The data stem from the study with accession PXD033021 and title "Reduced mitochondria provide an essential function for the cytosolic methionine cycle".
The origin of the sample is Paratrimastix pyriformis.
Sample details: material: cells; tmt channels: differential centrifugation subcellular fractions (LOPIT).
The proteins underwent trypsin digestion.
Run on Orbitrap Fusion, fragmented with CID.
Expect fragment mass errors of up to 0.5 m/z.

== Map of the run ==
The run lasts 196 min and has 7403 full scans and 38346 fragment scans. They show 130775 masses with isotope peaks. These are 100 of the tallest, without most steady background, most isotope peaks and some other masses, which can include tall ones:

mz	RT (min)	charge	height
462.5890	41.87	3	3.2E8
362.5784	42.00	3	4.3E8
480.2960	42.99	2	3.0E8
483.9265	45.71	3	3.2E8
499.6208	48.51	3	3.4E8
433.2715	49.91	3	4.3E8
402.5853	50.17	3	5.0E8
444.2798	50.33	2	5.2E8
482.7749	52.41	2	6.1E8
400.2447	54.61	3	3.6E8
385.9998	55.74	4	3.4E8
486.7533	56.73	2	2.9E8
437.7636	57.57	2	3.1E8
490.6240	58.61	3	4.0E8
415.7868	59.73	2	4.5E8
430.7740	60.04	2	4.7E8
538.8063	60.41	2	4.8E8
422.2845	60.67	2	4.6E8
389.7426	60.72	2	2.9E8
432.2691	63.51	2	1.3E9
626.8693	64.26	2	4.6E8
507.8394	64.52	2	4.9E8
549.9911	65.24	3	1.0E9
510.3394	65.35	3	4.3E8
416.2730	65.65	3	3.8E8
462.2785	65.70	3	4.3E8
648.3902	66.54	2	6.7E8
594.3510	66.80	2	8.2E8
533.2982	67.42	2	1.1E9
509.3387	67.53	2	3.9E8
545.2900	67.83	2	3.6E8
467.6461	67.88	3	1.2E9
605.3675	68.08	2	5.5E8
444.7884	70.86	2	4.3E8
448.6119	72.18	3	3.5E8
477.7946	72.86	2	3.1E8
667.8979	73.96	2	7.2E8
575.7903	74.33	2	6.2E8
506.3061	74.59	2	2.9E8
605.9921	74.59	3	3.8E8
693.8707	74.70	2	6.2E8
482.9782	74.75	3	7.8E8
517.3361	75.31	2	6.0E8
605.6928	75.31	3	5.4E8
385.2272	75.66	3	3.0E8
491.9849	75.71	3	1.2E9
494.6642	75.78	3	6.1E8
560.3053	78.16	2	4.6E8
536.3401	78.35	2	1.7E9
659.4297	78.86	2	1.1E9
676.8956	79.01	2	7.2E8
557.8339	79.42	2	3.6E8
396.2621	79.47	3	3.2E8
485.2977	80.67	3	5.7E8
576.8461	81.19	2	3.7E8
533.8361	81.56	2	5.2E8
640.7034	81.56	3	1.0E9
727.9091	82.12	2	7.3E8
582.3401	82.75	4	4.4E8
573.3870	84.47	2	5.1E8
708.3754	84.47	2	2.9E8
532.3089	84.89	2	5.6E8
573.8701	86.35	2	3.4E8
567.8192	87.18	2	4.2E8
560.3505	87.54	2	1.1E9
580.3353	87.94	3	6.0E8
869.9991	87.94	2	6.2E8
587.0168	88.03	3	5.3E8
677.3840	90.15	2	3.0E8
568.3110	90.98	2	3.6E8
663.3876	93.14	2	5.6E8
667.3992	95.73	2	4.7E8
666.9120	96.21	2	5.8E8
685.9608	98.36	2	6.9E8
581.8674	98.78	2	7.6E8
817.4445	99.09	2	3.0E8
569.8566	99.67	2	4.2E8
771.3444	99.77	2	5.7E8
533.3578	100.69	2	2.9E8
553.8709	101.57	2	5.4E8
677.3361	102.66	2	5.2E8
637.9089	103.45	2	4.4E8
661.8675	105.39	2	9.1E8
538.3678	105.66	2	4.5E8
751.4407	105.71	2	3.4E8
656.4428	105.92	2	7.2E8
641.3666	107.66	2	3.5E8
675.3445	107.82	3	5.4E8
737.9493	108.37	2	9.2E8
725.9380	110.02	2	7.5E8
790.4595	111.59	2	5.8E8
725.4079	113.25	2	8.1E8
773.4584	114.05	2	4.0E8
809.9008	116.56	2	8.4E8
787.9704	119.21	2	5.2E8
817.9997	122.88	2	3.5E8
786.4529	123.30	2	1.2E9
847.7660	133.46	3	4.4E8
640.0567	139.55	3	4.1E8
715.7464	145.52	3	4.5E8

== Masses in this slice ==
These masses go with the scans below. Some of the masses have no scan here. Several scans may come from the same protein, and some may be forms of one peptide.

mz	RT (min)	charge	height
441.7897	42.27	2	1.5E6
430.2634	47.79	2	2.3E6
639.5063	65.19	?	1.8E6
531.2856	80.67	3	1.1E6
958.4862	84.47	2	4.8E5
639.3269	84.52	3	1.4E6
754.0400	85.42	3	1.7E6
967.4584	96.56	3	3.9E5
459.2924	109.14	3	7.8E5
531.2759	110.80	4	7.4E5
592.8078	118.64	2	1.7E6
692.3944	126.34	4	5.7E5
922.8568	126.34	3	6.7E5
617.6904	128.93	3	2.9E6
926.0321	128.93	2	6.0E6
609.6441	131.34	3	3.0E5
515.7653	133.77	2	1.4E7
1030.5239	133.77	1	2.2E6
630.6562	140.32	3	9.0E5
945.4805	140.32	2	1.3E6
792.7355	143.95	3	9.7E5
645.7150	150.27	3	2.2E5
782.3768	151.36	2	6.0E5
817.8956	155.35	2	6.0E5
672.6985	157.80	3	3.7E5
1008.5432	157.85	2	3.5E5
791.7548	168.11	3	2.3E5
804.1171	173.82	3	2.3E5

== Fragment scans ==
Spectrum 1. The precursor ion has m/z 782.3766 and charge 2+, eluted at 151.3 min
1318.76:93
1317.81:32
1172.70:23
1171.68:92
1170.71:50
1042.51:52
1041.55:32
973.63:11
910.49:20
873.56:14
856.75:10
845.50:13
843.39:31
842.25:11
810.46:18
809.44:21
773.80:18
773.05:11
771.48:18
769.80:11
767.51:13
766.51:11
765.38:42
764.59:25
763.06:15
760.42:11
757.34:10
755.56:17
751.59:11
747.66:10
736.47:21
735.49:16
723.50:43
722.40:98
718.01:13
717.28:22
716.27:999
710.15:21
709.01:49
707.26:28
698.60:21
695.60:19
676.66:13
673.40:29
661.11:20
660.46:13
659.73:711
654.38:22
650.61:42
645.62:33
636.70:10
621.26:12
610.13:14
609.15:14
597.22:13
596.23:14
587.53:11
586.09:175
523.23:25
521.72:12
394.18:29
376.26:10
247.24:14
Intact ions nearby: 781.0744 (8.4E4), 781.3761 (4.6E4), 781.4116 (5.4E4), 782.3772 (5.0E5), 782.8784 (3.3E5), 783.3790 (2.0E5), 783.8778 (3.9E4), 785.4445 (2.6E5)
Interpreted peaks:
mz,ion
394.18,y3 +FLD
523.23,y4 +E
654.38,y5 +M
722.40,b4
809.44,b5 +S
1041.55,b7 +TM
1170.71,b8 +E
1317.81,b9 +F
723.50,b4+i
Candidates:
1. (tmt)-SEYLSTMEFLD [90%]
Source protein: Isocitrate dehydrogenase [NADP] (PAPYR_1538, A0ABQ8USP9)

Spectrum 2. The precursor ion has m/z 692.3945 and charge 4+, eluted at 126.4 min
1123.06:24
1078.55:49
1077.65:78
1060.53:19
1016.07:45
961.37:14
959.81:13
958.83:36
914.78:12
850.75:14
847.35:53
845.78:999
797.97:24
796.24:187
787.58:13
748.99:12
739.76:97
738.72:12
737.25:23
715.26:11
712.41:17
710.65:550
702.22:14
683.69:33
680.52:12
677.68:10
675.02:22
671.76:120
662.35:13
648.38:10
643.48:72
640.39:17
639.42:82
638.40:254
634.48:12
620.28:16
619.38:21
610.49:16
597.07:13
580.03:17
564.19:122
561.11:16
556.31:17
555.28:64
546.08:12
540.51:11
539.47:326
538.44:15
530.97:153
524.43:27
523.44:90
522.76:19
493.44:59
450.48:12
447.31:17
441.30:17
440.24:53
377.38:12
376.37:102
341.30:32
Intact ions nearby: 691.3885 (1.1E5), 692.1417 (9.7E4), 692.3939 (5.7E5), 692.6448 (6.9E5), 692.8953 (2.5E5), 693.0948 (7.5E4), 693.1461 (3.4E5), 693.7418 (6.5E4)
Interpreted peaks:
mz,ion
376.37,y1 +K(tmt)
523.44,y2 +F
638.40,y3 +D
1077.65,y7
539.47,y7²⁺
675.02,b7²⁺
739.76,b8²⁺ +E
796.24,b9²⁺ +L
845.78,b10²⁺ +V
958.83,b12²⁺ +PE
1123.06,b15²⁺ +NVD
377.38,y1+i
524.43,y2+i
639.42,y3+i
1078.55,y7+i
Candidates:
1. (tmt)-LLNYK(tmt)EEELVPENVDFK(tmt) [98%]
Source protein: Uncharacterized protein (PAPYR_10142, A0ABQ8UCF4)

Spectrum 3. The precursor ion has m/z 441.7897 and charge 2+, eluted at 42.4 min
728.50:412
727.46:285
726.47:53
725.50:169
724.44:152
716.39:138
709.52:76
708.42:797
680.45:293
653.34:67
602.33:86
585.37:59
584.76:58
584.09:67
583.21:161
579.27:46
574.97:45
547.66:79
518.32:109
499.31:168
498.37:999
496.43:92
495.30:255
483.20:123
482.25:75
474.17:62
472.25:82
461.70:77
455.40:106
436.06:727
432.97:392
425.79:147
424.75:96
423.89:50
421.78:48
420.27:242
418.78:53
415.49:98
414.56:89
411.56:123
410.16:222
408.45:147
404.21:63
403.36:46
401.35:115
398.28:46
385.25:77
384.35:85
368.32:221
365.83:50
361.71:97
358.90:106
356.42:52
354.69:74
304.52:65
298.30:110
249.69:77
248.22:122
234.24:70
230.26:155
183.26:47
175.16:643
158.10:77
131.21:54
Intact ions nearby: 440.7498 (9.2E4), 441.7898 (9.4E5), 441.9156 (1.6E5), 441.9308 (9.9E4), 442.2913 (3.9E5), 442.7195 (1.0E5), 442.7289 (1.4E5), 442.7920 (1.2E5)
Interpreted peaks: no ion series assigned
Candidates: unknown

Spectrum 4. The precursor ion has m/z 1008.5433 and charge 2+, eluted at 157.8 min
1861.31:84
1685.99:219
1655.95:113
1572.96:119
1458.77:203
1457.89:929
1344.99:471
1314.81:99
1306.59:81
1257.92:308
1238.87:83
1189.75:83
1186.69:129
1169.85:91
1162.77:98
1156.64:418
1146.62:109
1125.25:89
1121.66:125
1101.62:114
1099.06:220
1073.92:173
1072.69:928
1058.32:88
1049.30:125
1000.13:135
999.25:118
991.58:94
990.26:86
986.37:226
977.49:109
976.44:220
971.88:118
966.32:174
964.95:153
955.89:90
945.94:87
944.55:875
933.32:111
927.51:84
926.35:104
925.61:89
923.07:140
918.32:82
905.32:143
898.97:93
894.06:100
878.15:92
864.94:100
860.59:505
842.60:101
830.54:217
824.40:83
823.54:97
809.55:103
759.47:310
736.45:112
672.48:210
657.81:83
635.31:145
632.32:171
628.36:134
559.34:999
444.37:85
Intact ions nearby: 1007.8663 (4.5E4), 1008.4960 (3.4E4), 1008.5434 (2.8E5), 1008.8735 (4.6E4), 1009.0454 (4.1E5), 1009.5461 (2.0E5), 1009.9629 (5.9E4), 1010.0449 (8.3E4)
Interpreted peaks:
mz,ion
860.59,y7
1072.69,y9 +PD
1186.69,y10 +N
1257.92,y11 +A
1344.99,y12 +S
1457.89,y13 +L
1572.96,y14 +D
1685.99,y15 +L
444.37,b2 +(tmt)-TL
559.34,b3 +D
672.48,b4 +L
759.47,b5 +S
830.54,b6 +A
944.55,b7 +N
1156.64,b9 +PD
1655.95,b14
842.60,y7-H2O
1458.77,y13+i
Candidates:
1. (tmt)-TLDLSANPDLMAALWR [99%]
Source protein: Tubulin-tyrosine ligase (PAPYR_4157, A0ABQ8UKM7)

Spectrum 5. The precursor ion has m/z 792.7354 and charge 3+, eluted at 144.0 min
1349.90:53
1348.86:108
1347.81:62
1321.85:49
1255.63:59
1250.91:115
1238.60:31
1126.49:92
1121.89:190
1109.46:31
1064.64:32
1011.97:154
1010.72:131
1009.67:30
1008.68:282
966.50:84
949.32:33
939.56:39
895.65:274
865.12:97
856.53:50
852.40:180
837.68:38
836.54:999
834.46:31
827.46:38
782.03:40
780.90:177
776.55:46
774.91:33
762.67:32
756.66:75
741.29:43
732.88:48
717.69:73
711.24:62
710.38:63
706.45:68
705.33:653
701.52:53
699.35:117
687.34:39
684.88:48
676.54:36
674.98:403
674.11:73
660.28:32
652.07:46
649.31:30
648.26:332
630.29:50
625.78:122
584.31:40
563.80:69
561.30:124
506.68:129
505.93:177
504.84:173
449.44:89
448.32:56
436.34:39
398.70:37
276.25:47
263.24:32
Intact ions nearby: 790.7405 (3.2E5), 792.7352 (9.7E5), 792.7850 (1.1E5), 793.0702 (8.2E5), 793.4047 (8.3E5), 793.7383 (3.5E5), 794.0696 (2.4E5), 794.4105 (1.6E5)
Interpreted peaks:
mz,ion
276.25,y2 +TR
436.34,y3 +C(cam)
648.26,y5 +PD
705.33,y6 +G
852.40,y7 +F
966.50,y8 +N
1126.49,y9 +C(cam)
563.80,y9²⁺
1255.63,y10 +E
684.88,y11²⁺ +L
741.29,y12²⁺ +L
584.31,b3 +(tmt)-LQI
699.35,b4 +D
895.65,b6 +PV
1008.68,b7 +L
504.84,b7²⁺
1121.89,b8 +L
1250.91,b9 +E
625.78,b9²⁺
836.54,b12²⁺ +C(cam)NF
865.12,b13²⁺ +G
630.29,y5-H2O
687.34,y6-H2O
834.46,y7-H2O
1109.46,y9-NH3
649.31,y5+i
706.45,y6+i
1009.67,b7+i
Candidates:
1. (tmt)-LQIDPVLLEC(cam)NFGPDC(cam)TR [99%]
Source protein: Tubulin-tyrosine ligase (PAPYR_4157, A0ABQ8UKM7)

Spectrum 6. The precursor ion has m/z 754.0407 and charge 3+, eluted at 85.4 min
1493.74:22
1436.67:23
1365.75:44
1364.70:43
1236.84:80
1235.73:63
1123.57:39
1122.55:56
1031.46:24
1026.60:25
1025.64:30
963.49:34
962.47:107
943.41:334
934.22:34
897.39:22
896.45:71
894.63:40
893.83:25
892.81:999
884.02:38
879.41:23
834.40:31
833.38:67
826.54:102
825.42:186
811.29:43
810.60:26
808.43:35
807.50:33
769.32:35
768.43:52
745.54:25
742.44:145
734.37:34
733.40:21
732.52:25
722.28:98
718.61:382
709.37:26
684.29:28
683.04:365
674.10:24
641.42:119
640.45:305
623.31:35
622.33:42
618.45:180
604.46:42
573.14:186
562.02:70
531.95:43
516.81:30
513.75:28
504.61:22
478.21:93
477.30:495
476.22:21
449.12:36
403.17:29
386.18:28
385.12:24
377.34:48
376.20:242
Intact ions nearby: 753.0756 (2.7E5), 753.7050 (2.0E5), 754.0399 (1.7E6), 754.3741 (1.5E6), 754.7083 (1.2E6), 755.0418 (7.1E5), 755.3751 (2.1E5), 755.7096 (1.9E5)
Interpreted peaks:
mz,ion
376.20,y1 +K(tmt)
477.30,y2 +T
640.45,y3 +Y
768.43,y4 +Q
825.42,y5 +G
896.45,y6 +A
1025.64,y7 +E
734.37,b4
833.38,b5 +V
962.47,b6 +E
1122.55,b7 +C(cam)
618.45,b8²⁺ +I
1364.70,b9 +E
683.04,b9²⁺
718.61,b10²⁺ +A
892.81,b13²⁺ +GQY
943.41,b14²⁺ +T
622.33,y3-H2O
807.50,y5-H2O
808.43,y5-NH3
709.37,b10-H2O²⁺
377.34,y1+i
478.21,y2+i
641.42,y3+i
826.54,y5+i
834.40,b5+i
897.39,y6+i
963.49,b6+i
1026.60,y7+i
1123.57,b7+i
1365.75,b9+i
Candidates:
1. (tmt)-EQSC(cam)VEC(cam)IEAGQYTK(tmt) [99%]
Source protein: Isocitrate dehydrogenase [NADP] (PAPYR_1538, A0ABQ8USP9)

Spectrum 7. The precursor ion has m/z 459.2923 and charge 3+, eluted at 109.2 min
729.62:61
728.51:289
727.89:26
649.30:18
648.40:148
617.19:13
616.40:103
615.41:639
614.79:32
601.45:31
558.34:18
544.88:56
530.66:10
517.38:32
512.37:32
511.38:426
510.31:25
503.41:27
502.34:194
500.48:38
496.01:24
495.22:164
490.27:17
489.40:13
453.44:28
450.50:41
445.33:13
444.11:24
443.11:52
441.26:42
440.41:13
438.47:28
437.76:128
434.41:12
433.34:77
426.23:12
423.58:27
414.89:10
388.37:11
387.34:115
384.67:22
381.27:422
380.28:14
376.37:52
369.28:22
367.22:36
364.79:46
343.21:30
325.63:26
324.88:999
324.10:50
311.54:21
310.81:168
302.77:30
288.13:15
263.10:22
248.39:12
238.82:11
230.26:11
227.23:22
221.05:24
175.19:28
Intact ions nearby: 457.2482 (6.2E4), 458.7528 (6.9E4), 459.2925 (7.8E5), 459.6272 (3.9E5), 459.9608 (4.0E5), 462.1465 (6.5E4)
Interpreted peaks:
mz,ion
175.19,y1 +R
387.34,y3 +VL
502.34,y4 +D
615.41,y5 +I
728.51,y6 +I
364.79,y6²⁺
433.34,y7²⁺ +H
517.38,y9²⁺ +PA
343.21,b1 +(tmt)-I
511.38,b3 +PA
648.40,b4 +H
324.88,b4²⁺
381.27,b5²⁺ +I
437.76,b6²⁺ +I
495.22,b7²⁺ +D
544.88,b8²⁺ +V
601.45,b9²⁺ +L
369.28,y3-H2O
388.37,y3+i
503.41,y4+i
512.37,b3+i
616.40,y5+i
649.30,b4+i
729.62,y6+i
Candidates:
1. (tmt)-IPAHIIDVLR [99%]
Source protein: Tubulin-tyrosine ligase (PAPYR_4157, A0ABQ8UKM7)

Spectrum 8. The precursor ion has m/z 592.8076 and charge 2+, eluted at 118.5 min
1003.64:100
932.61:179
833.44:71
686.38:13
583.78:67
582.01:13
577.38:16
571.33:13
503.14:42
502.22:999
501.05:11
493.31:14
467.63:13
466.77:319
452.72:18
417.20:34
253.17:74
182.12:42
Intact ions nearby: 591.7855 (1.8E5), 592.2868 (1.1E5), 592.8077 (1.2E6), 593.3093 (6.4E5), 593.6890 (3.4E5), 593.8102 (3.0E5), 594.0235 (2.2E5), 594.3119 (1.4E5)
Interpreted peaks:
mz,ion
182.12,y1 +Y
253.17,y2 +A
686.38,b4
833.44,b5 +M(ox)
932.61,b6 +V
1003.64,b7 +A
583.78,prec-H2O²⁺
Candidates:
1. (tmt)-LIDDM(ox)VAY [99%]
Source protein: Isocitrate dehydrogenase [NADP] (PAPYR_1538, A0ABQ8USP9)

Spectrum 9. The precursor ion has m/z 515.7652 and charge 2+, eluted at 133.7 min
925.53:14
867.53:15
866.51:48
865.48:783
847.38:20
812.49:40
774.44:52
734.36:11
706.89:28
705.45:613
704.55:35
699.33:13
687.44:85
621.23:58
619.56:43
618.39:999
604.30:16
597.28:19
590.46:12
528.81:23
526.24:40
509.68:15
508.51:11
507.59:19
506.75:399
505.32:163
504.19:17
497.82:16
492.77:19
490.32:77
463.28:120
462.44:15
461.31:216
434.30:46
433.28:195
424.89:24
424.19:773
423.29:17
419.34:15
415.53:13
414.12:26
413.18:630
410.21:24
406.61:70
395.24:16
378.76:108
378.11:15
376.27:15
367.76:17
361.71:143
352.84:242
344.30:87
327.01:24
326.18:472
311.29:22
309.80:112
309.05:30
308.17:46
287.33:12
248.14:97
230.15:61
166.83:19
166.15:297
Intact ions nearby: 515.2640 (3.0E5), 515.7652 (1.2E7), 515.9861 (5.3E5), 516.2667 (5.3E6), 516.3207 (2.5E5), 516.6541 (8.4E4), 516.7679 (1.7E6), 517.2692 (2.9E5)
Interpreted peaks:
mz,ion
166.15,y1 +F
326.18,y2 +C(cam)
413.18,y3 +S
526.24,y4 +L
434.30,b2 +(tmt)-GF
505.32,b3 +A
618.39,b4 +L
705.45,b5 +S
865.48,b6 +C(cam)
308.17,y2-H2O
687.44,b5-H2O
506.75,prec-H2O²⁺
414.12,y3+i
619.56,b4+i
866.51,b6+i
Candidates:
1. (tmt)-GFALSC(cam)F [99%]
Source protein: Isocitrate dehydrogenase [NADP] (PAPYR_1538, A0ABQ8USP9)

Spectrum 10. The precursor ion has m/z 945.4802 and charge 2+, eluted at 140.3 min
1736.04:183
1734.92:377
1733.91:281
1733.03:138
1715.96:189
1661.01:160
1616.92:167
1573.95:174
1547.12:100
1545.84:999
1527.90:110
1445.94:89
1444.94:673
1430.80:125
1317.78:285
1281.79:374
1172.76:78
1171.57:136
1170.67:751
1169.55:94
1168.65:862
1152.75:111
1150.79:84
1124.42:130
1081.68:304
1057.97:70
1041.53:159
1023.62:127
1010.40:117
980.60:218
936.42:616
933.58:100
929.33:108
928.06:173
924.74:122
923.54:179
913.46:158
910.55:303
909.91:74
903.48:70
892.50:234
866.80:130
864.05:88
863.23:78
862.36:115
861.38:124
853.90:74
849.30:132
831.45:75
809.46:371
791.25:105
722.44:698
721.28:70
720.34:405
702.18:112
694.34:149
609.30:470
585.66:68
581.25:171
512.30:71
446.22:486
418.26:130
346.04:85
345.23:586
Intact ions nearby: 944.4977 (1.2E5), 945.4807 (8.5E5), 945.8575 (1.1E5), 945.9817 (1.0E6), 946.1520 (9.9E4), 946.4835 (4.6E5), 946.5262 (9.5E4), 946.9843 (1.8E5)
Compared with scan 1, the neutral mass is about 326.21 Da heavier. The peaks in common include scan 1's b4, b5, b7, b8 and b9. Moved by the same mass: that scan's y3 to 720.34 (y6 here), y5 to 980.60 (y8 here).
Interpreted peaks:
mz,ion
345.23,y3 +AVR
720.34,y6 +FLD
980.60,y8 +ME
1081.68,y9 +T
1168.65,y10 +S
1281.79,y11 +L
1444.94,y12 +Y
1573.95,y13 +E
446.22,b2 +(tmt)-SE
609.30,b3 +Y
722.44,b4 +L
809.46,b5 +S
910.55,b6 +T
1041.53,b7 +M
1170.67,b8 +E
1317.78,b9 +F
1430.80,b10 +L
1545.84,b11 +D
1616.92,b12 +A
1715.96,b13 +V
831.45,y7-H2O
892.50,b6-H2O
1023.62,b7-H2O
1527.90,b11-H2O
418.26,a2
936.42,prec-H2O²⁺
721.28,y6+i
1169.55,y10+i
1171.57,b8+i
1445.94,y12+i
Candidates:
1. (tmt)-SEYLSTMEFLDAVR [99%]
Source protein: Isocitrate dehydrogenase [NADP] (PAPYR_1538, A0ABQ8USP9)

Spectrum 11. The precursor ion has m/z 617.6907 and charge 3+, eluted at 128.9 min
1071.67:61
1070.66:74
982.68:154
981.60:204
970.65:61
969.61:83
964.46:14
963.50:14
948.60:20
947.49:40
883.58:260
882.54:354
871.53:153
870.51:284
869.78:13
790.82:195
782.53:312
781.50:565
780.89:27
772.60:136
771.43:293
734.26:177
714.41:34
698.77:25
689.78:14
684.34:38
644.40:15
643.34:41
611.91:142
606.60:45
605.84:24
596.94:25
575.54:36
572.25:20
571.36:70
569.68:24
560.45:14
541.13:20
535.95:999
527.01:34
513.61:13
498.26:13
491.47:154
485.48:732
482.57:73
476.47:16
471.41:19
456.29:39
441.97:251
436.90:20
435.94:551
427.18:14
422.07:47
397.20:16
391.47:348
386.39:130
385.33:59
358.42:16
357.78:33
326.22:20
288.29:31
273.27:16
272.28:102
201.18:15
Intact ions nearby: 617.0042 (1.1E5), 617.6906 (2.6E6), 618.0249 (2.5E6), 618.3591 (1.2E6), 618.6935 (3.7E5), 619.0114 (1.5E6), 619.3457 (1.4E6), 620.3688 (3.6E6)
Interpreted peaks:
mz,ion
272.28,y2 +PR
385.33,y3 +L
456.29,y4 +A
571.36,y5 +D
684.34,y6 +L
781.50,y7 +P
391.47,y7²⁺
882.54,y8 +T
441.97,y8²⁺
981.60,y9 +V
491.47,y9²⁺
643.34,b5
714.41,b6 +A
771.43,b7 +G
386.39,b7²⁺
870.51,b8 +V
435.94,b8²⁺
969.61,b9 +V
485.48,b9²⁺
1070.66,b10 +T
535.95,b10²⁺
734.26,b14²⁺
790.82,b15²⁺ +L
527.01,b10-H2O²⁺
575.54,b11-H2O²⁺
611.91,prec-H2O³⁺
572.25,y5+i
644.40,b5+i
772.60,b7+i
782.53,y7+i
871.53,b8+i
970.65,b9+i
982.68,y9+i
1071.67,b10+i
Candidates:
1. (tmt)-GALGDAGVVTPLDALPR [99%]
Source protein: Uncharacterized protein (PAPYR_9225, A0ABQ8UDK3)

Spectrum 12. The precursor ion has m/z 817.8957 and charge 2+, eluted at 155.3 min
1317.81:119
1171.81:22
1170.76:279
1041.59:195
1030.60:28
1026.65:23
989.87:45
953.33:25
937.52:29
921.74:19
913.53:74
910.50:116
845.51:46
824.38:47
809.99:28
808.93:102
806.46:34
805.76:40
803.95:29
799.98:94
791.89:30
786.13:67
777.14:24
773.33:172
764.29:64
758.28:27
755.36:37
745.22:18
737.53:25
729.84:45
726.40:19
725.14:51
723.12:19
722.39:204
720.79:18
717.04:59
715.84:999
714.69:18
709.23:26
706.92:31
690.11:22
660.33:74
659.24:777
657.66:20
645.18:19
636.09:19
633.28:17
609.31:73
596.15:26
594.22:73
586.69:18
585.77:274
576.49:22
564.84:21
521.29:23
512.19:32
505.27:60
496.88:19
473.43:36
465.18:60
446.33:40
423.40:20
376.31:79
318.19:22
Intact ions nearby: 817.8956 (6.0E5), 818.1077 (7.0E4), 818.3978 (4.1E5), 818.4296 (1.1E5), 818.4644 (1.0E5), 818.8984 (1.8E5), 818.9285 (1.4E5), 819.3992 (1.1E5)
Relative to scan 1, this peptide measures about 71.04 Da heavier. Recurring here: that scan's b4, b7, b8 and b9. Moved by the same mass: scan 1's y3 to 465.18 (y4 here), y4 to 594.22 (y5 here).
Interpreted peaks:
mz,ion
318.19,y3 +LDA
465.18,y4 +F
594.22,y5 +E
913.53,y8 +STM
1026.65,y9 +L
446.33,b2 +(tmt)-SE
609.31,b3 +Y
722.39,b4 +L
910.50,b6 +ST
1041.59,b7 +M
1170.76,b8 +E
1317.81,b9 +F
808.93,prec-H2O²⁺
1171.81,b8+i
Candidates:
1. (tmt)-SEYLSTMEFLDA [99%]
Source protein: Isocitrate dehydrogenase [NADP] (PAPYR_1538, A0ABQ8USP9)

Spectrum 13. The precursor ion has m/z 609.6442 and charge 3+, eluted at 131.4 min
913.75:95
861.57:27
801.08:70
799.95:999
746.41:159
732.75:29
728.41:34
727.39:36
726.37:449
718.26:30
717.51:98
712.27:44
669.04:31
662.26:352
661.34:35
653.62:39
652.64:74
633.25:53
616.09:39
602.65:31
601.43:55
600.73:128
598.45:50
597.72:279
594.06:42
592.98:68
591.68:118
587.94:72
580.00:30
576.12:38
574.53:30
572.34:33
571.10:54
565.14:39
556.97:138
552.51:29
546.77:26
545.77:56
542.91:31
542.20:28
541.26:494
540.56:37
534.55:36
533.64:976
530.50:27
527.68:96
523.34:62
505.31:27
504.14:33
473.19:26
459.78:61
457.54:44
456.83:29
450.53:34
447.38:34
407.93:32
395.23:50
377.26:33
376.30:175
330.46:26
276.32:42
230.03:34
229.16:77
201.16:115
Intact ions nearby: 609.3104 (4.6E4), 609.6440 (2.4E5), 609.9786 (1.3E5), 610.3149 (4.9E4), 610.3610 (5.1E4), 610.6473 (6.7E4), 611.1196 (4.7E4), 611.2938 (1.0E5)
Interpreted peaks:
mz,ion
376.30,y1 +K(tmt)
523.34,y2 +F
541.26,y6²⁺
597.72,y7²⁺ +I
662.26,y8²⁺ +E
799.95,y10²⁺ +FQ
533.64,y10³⁺
229.16,b2 +DI
633.25,b5 +FQE
746.41,b6 +I
527.68,y10-H2O³⁺
201.16,a2
717.51,b11-H2O²⁺ or y9-H2O²⁺
726.37,y9²⁺ or b11²⁺
377.26,y1+i
Candidates:
1. DIFQEIYEHEFK(tmt) [99%]
Source protein: Isocitrate dehydrogenase [NADP] (PAPYR_1538, A0ABQ8USP9)

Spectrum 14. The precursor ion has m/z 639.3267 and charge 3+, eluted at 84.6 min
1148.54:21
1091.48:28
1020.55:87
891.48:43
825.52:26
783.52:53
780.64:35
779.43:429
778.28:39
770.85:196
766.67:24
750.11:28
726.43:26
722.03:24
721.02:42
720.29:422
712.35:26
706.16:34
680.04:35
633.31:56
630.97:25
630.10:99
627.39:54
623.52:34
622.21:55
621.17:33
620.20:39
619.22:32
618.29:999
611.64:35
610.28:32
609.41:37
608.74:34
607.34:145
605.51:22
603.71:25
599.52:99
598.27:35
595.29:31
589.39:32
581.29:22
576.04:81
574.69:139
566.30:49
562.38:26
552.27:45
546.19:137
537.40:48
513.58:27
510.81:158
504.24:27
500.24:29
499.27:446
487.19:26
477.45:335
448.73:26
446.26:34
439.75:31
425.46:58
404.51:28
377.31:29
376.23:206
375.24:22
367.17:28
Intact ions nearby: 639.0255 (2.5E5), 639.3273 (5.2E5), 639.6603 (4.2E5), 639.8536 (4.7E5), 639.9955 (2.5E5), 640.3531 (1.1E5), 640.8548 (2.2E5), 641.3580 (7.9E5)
Against scan 6, this peptide measures about 344.14 Da lighter. The peaks in common include scan 6's y1, y2 and y5. Moved by the same mass, divided by the ion's charge: that scan's b6 to 618.29 (b3 here), b7 to 778.28 (b4 here), b9 to 1020.55 (b6 here), b9²⁺ to 510.81 (b6²⁺ here), b10²⁺ to 546.19 (b7²⁺ here).
Interpreted peaks:
mz,ion
376.23,y1 +K(tmt)
477.45,y2 +T
825.52,y5 +GQY
618.29,b3 +(tmt)-C(cam)VE
778.28,b4 +C(cam)
891.48,b5 +I
1020.55,b6 +E
510.81,b6²⁺
1091.48,b7 +A
546.19,b7²⁺
1148.54,b8 +G
574.69,b8²⁺
720.29,b10²⁺ +QY
770.85,b11²⁺ +T
630.10,b9-H2O²⁺
377.31,y1+i
619.22,b3+i
Candidates:
1. (tmt)-C(cam)VEC(cam)IEAGQYTK(tmt) [99%]
Source protein: Isocitrate dehydrogenase [NADP] (PAPYR_1538, A0ABQ8USP9)

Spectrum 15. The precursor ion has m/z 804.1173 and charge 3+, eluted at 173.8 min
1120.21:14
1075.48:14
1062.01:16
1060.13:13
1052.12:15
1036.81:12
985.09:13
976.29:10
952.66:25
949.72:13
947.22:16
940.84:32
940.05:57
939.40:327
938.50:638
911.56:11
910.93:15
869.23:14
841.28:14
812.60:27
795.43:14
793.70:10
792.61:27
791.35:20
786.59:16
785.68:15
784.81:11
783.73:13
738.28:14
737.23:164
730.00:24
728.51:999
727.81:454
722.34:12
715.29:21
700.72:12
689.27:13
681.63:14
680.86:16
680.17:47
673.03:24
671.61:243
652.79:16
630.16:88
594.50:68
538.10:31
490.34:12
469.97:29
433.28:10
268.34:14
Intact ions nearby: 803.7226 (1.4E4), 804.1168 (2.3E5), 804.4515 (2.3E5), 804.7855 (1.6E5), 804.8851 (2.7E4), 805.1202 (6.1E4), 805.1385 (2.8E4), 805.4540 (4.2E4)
Interpreted peaks:
mz,ion
938.50,y9
469.97,y9²⁺
812.60,b5
594.50,b8²⁺ +VYI
630.16,b9²⁺ +A
737.23,b11²⁺ +TI
671.61,b10-H2O²⁺
727.81,b11-H2O²⁺
939.40,y9+i
Candidates:
1. (tmt)-DPWALVYIATIPGPEGLVNR [90%]
Source protein: Tubulin-tyrosine ligase (PAPYR_4157, A0ABQ8UKM7)

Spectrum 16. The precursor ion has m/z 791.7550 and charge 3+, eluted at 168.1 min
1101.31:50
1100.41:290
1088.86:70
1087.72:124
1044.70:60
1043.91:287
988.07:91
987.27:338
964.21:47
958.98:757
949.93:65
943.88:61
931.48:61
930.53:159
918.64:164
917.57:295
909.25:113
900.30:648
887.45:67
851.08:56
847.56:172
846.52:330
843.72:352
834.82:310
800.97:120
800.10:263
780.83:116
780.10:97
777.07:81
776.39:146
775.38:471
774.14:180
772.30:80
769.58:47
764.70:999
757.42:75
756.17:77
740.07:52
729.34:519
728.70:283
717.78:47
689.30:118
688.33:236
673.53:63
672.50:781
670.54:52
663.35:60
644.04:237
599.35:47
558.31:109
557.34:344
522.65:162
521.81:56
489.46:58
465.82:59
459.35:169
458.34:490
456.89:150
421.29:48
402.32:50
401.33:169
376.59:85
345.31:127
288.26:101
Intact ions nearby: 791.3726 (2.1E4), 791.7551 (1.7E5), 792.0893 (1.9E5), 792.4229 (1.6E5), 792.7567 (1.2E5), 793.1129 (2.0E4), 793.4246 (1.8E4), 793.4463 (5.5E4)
Interpreted peaks:
mz,ion
288.26,y2 +LR
401.33,y3 +L
458.34,y4 +G
557.34,y5 +V
688.33,y6 +M
775.38,y7 +S
846.52,y8 +A
917.57,y9 +A
1087.72,y11 +GL
345.31,b1 +(tmt)-D
772.30,b5
930.53,b7 +SA
644.04,b11²⁺
672.50,b12²⁺ +G
729.34,b13²⁺ +L
764.70,b14²⁺ +A
800.10,b15²⁺ +A
843.72,b16²⁺ +S
909.25,b17²⁺ +M
987.27,b19²⁺ +VG
1043.91,b20²⁺ +L
670.54,y6-H2O
757.42,y7-H2O
663.35,b12-H2O²⁺
900.30,b17-H2O²⁺
1100.41,b21²⁺ or b9
402.32,y3+i
459.35,y4+i
558.31,y5+i
689.30,y6+i
776.39,y7+i
847.56,y8+i
918.64,y9+i
931.48,b7+i
1088.86,y11+i
Candidates:
1. (tmt)-DPGC(cam)LSALGDAGLAASMVGLLR [99%]
Source protein: Uncharacterized protein (PAPYR_9225, A0ABQ8UDK3)

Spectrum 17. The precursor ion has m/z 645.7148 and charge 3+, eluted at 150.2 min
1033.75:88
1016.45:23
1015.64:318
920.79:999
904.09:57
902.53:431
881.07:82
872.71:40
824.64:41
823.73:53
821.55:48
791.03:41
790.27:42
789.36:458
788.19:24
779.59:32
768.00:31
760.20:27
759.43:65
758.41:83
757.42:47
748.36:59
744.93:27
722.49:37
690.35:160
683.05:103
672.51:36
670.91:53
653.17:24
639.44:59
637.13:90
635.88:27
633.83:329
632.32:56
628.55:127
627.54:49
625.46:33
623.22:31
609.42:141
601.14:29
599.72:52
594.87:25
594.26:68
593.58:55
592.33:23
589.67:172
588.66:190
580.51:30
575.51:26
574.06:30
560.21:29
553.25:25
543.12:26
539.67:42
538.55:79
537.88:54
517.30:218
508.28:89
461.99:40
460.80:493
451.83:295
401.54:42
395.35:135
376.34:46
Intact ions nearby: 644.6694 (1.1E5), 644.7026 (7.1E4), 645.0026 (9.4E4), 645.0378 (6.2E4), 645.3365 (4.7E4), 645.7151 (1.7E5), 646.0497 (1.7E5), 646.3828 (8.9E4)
Interpreted peaks:
mz,ion
609.42,y5
722.49,y6 +I
920.79,y8 +PT
460.80,y8²⁺
1033.75,y9 +L
517.30,y9²⁺
574.06,y10²⁺ +I
690.35,b4
395.35,b5²⁺ +V
902.53,b6 +I
1015.64,b7 +L
768.00,b12²⁺
881.07,b14²⁺ +LI
451.83,y8-H2O²⁺ or b6²⁺
508.28,b7²⁺ or y9-H2O²⁺
789.36,b5 or y14²⁺
1016.45,b7+i
Candidates:
1. (tmt)-EAMEVILPTIAHLIR [99%]
Source protein: Uncharacterized protein (PAPYR_9225, A0ABQ8UDK3)

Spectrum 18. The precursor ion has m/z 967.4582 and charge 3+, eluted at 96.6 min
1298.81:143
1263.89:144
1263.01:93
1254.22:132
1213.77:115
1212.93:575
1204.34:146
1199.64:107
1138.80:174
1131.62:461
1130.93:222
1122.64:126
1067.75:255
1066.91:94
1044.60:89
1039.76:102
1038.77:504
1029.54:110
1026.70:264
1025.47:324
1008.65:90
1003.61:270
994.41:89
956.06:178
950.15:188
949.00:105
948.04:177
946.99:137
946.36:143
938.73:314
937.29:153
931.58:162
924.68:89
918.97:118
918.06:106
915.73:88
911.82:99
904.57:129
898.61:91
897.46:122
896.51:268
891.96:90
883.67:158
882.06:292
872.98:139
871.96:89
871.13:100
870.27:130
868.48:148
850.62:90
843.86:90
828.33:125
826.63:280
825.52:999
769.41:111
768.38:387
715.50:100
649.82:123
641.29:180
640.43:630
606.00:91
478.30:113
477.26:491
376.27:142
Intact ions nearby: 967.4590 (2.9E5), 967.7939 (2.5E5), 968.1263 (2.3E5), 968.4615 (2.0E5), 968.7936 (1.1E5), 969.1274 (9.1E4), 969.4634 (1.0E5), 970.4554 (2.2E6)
Against scan 6, this peptide measures about 640.25 Da heavier. Shared peaks include that scan's y1, y2, y3, y4, y5, y6 and y7. Shifted by that mass, divided by the ion's charge: scan 6's b8²⁺ to 938.73 (b16²⁺ here), b10²⁺ to 1038.77 (b18²⁺ here), b13²⁺ to 1212.93 (b21²⁺ here).
Interpreted peaks:
mz,ion
376.27,y1 +K(tmt)
477.26,y2 +T
640.43,y3 +Y
768.38,y4 +Q
825.52,y5 +G
896.51,y6 +A
1025.47,y7 +E
1138.80,y8 +I
1298.81,y9 +C(cam)
843.86,y12²⁺ +C(cam)VE
870.27,b8
882.06,b15²⁺
938.73,b16²⁺ +I
1038.77,b18²⁺ +EA
1066.91,b19²⁺ +G
1130.93,b20²⁺ +Q
1212.93,b21²⁺ +Y
1263.01,b22²⁺ +T
872.98,b15-H2O²⁺
1254.22,b22-H2O²⁺
478.30,y2+i
641.29,y3+i
769.41,y4+i
826.63,y5+i
897.46,y6+i
Candidates:
1. LAAFC(cam)HAVEQSC(cam)VEC(cam)IEAGQYTK(tmt) [99%]
Source protein: Isocitrate dehydrogenase [NADP] (PAPYR_1538, A0ABQ8USP9)

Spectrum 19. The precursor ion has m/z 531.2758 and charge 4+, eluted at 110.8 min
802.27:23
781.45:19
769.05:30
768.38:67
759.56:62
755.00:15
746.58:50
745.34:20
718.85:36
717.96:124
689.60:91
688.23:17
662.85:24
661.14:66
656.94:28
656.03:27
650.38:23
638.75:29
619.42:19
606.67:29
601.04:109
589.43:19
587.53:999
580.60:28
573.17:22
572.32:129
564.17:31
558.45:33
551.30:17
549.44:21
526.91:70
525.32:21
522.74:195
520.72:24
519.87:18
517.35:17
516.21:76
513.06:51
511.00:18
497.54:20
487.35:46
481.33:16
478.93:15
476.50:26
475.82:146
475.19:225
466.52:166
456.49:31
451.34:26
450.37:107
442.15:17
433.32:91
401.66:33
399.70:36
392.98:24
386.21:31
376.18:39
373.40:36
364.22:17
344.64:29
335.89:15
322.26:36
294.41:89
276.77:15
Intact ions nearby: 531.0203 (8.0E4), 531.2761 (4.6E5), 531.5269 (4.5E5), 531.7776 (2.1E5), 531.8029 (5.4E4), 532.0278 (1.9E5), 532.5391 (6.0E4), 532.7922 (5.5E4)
Interpreted peaks:
mz,ion
322.26,y2 +FR
450.37,y3 +Q
294.41,y4²⁺ +H
745.34,y6 +GT
475.19,y8²⁺ +FG
689.60,b9²⁺
717.96,b10²⁺ +G
433.32,y3-NH3
466.52,y8-H2O²⁺ or b2-NH3
587.53,y4 or b7²⁺
451.34,y3+i
Candidates:
1. (tmt)-RPWEIFDFGGTHQFR [99%]
Source protein: Small GTP-binding protein domain (PAPYR_4866, A0ABQ8UJA3)

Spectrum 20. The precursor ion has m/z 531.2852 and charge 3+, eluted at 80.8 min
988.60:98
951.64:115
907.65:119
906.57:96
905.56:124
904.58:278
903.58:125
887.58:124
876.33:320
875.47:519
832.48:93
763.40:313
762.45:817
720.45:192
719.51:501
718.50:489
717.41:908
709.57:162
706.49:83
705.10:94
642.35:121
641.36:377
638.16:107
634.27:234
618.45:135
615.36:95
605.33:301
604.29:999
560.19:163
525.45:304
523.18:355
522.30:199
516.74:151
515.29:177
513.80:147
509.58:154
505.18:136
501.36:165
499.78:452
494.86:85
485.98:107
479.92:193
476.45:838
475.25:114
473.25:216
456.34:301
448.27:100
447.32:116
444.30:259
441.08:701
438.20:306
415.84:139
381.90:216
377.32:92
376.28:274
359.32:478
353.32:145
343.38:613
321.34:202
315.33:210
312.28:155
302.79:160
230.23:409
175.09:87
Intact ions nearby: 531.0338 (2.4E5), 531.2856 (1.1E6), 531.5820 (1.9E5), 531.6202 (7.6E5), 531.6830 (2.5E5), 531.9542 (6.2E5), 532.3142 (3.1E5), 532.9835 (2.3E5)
Interpreted peaks:
mz,ion
175.09,y1 +R
312.28,y2 +H
441.08,y3 +E
604.29,y4 +Y
302.79,y4²⁺
717.41,y5 +I
359.32,y5²⁺
415.84,y6²⁺ +I
887.58,y7 +G
444.30,y7²⁺
479.92,y8²⁺ +A
505.18,b2 +(tmt)-FQ
634.27,b3 +E
762.45,b5 +AG
381.90,b5²⁺
875.47,b6 +I
438.20,b6²⁺
988.60,b7 +I
494.86,b7²⁺
709.57,b10²⁺ +YEH
485.98,b7-H2O²⁺
525.45,prec-H2O³⁺
605.33,y4+i
718.50,y5+i
763.40,b5+i
876.33,b6+i
Candidates:
1. (tmt)-FQEAGIIYEHR [99%]
Source protein: Isocitrate dehydrogenase [NADP] (PAPYR_1538, A0ABQ8USP9)

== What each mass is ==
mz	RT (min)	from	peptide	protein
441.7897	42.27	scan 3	unassigned	-
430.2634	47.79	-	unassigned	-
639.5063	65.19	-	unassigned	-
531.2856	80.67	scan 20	(tmt)-FQEAGIIYEHR	Isocitrate dehydrogenase [NADP] (A0ABQ8USP9)
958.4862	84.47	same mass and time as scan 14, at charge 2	(tmt)-C(cam)VEC(cam)IEAGQYTK(tmt)	Isocitrate dehydrogenase [NADP] (A0ABQ8USP9)
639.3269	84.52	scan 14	(tmt)-C(cam)VEC(cam)IEAGQYTK(tmt)	Isocitrate dehydrogenase [NADP] (A0ABQ8USP9)
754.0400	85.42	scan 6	(tmt)-EQSC(cam)VEC(cam)IEAGQYTK(tmt)	Isocitrate dehydrogenase [NADP] (A0ABQ8USP9)
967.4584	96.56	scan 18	LAAFC(cam)HAVEQSC(cam)VEC(cam)IEAGQYTK(tmt)	Isocitrate dehydrogenase [NADP] (A0ABQ8USP9)
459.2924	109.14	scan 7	(tmt)-IPAHIIDVLR	Tubulin-tyrosine ligase (A0ABQ8UKM7)
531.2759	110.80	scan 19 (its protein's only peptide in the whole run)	(tmt)-RPWEIFDFGGTHQFR	Small GTP-binding protein domain (A0ABQ8UJA3) (rests on one peptide)
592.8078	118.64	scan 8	(tmt)-LIDDM(ox)VAY	Isocitrate dehydrogenase [NADP] (A0ABQ8USP9)
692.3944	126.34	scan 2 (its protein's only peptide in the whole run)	(tmt)-LLNYK(tmt)EEELVPENVDFK(tmt)	Uncharacterized protein (A0ABQ8UCF4) (rests on one peptide)
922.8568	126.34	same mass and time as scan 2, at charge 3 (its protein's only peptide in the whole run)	(tmt)-LLNYK(tmt)EEELVPENVDFK(tmt)	Uncharacterized protein (A0ABQ8UCF4) (rests on one peptide)
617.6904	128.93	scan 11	(tmt)-GALGDAGVVTPLDALPR	Uncharacterized protein (A0ABQ8UDK3)
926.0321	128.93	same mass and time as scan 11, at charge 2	(tmt)-GALGDAGVVTPLDALPR	Uncharacterized protein (A0ABQ8UDK3)
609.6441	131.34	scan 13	DIFQEIYEHEFK(tmt)	Isocitrate dehydrogenase [NADP] (A0ABQ8USP9)
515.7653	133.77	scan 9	(tmt)-GFALSC(cam)F	Isocitrate dehydrogenase [NADP] (A0ABQ8USP9)
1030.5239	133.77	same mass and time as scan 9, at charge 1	(tmt)-GFALSC(cam)F	Isocitrate dehydrogenase [NADP] (A0ABQ8USP9)
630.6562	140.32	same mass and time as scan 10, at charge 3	(tmt)-SEYLSTMEFLDAVR	Isocitrate dehydrogenase [NADP] (A0ABQ8USP9)
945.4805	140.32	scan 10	(tmt)-SEYLSTMEFLDAVR	Isocitrate dehydrogenase [NADP] (A0ABQ8USP9)
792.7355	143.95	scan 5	(tmt)-LQIDPVLLEC(cam)NFGPDC(cam)TR	Tubulin-tyrosine ligase (A0ABQ8UKM7)
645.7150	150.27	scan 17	(tmt)-EAMEVILPTIAHLIR	Uncharacterized protein (A0ABQ8UDK3)
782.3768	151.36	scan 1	(tmt)-SEYLSTMEFLD	Isocitrate dehydrogenase [NADP] (A0ABQ8USP9)
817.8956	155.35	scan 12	(tmt)-SEYLSTMEFLDA	Isocitrate dehydrogenase [NADP] (A0ABQ8USP9)
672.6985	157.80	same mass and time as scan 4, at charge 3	(tmt)-TLDLSANPDLMAALWR	Tubulin-tyrosine ligase (A0ABQ8UKM7)
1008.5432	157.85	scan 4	(tmt)-TLDLSANPDLMAALWR	Tubulin-tyrosine ligase (A0ABQ8UKM7)
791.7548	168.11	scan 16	(tmt)-DPGC(cam)LSALGDAGLAASMVGLLR	Uncharacterized protein (A0ABQ8UDK3)
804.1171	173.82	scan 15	(tmt)-DPWALVYIATIPGPEGLVNR	Tubulin-tyrosine ligase (A0ABQ8UKM7)

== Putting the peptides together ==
- Scans 1, 6, 8, 9, 10, 12, 13, 14, 18 and 20: 10 peptides of Isocitrate dehydrogenase [NADP] (PAPYR_1538, A0ABQ8USP9). These scans cover residues 192-198, 226-237, 240-258, 353-375 and 390-403 of its 415 residues.
- Scans 4, 5, 7 and 15: 4 peptides of Tubulin-tyrosine ligase (PAPYR_4157, A0ABQ8UKM7). These scans cover residues 529-538, 1217-1236, 1276-1291 and 1908-1925 of its 1956 residues.
- Scans 11, 16 and 17: 3 peptides of Uncharacterized protein (PAPYR_9225, A0ABQ8UDK3). These scans cover residues 393-407, 552-573 and 703-719 of its 747 residues.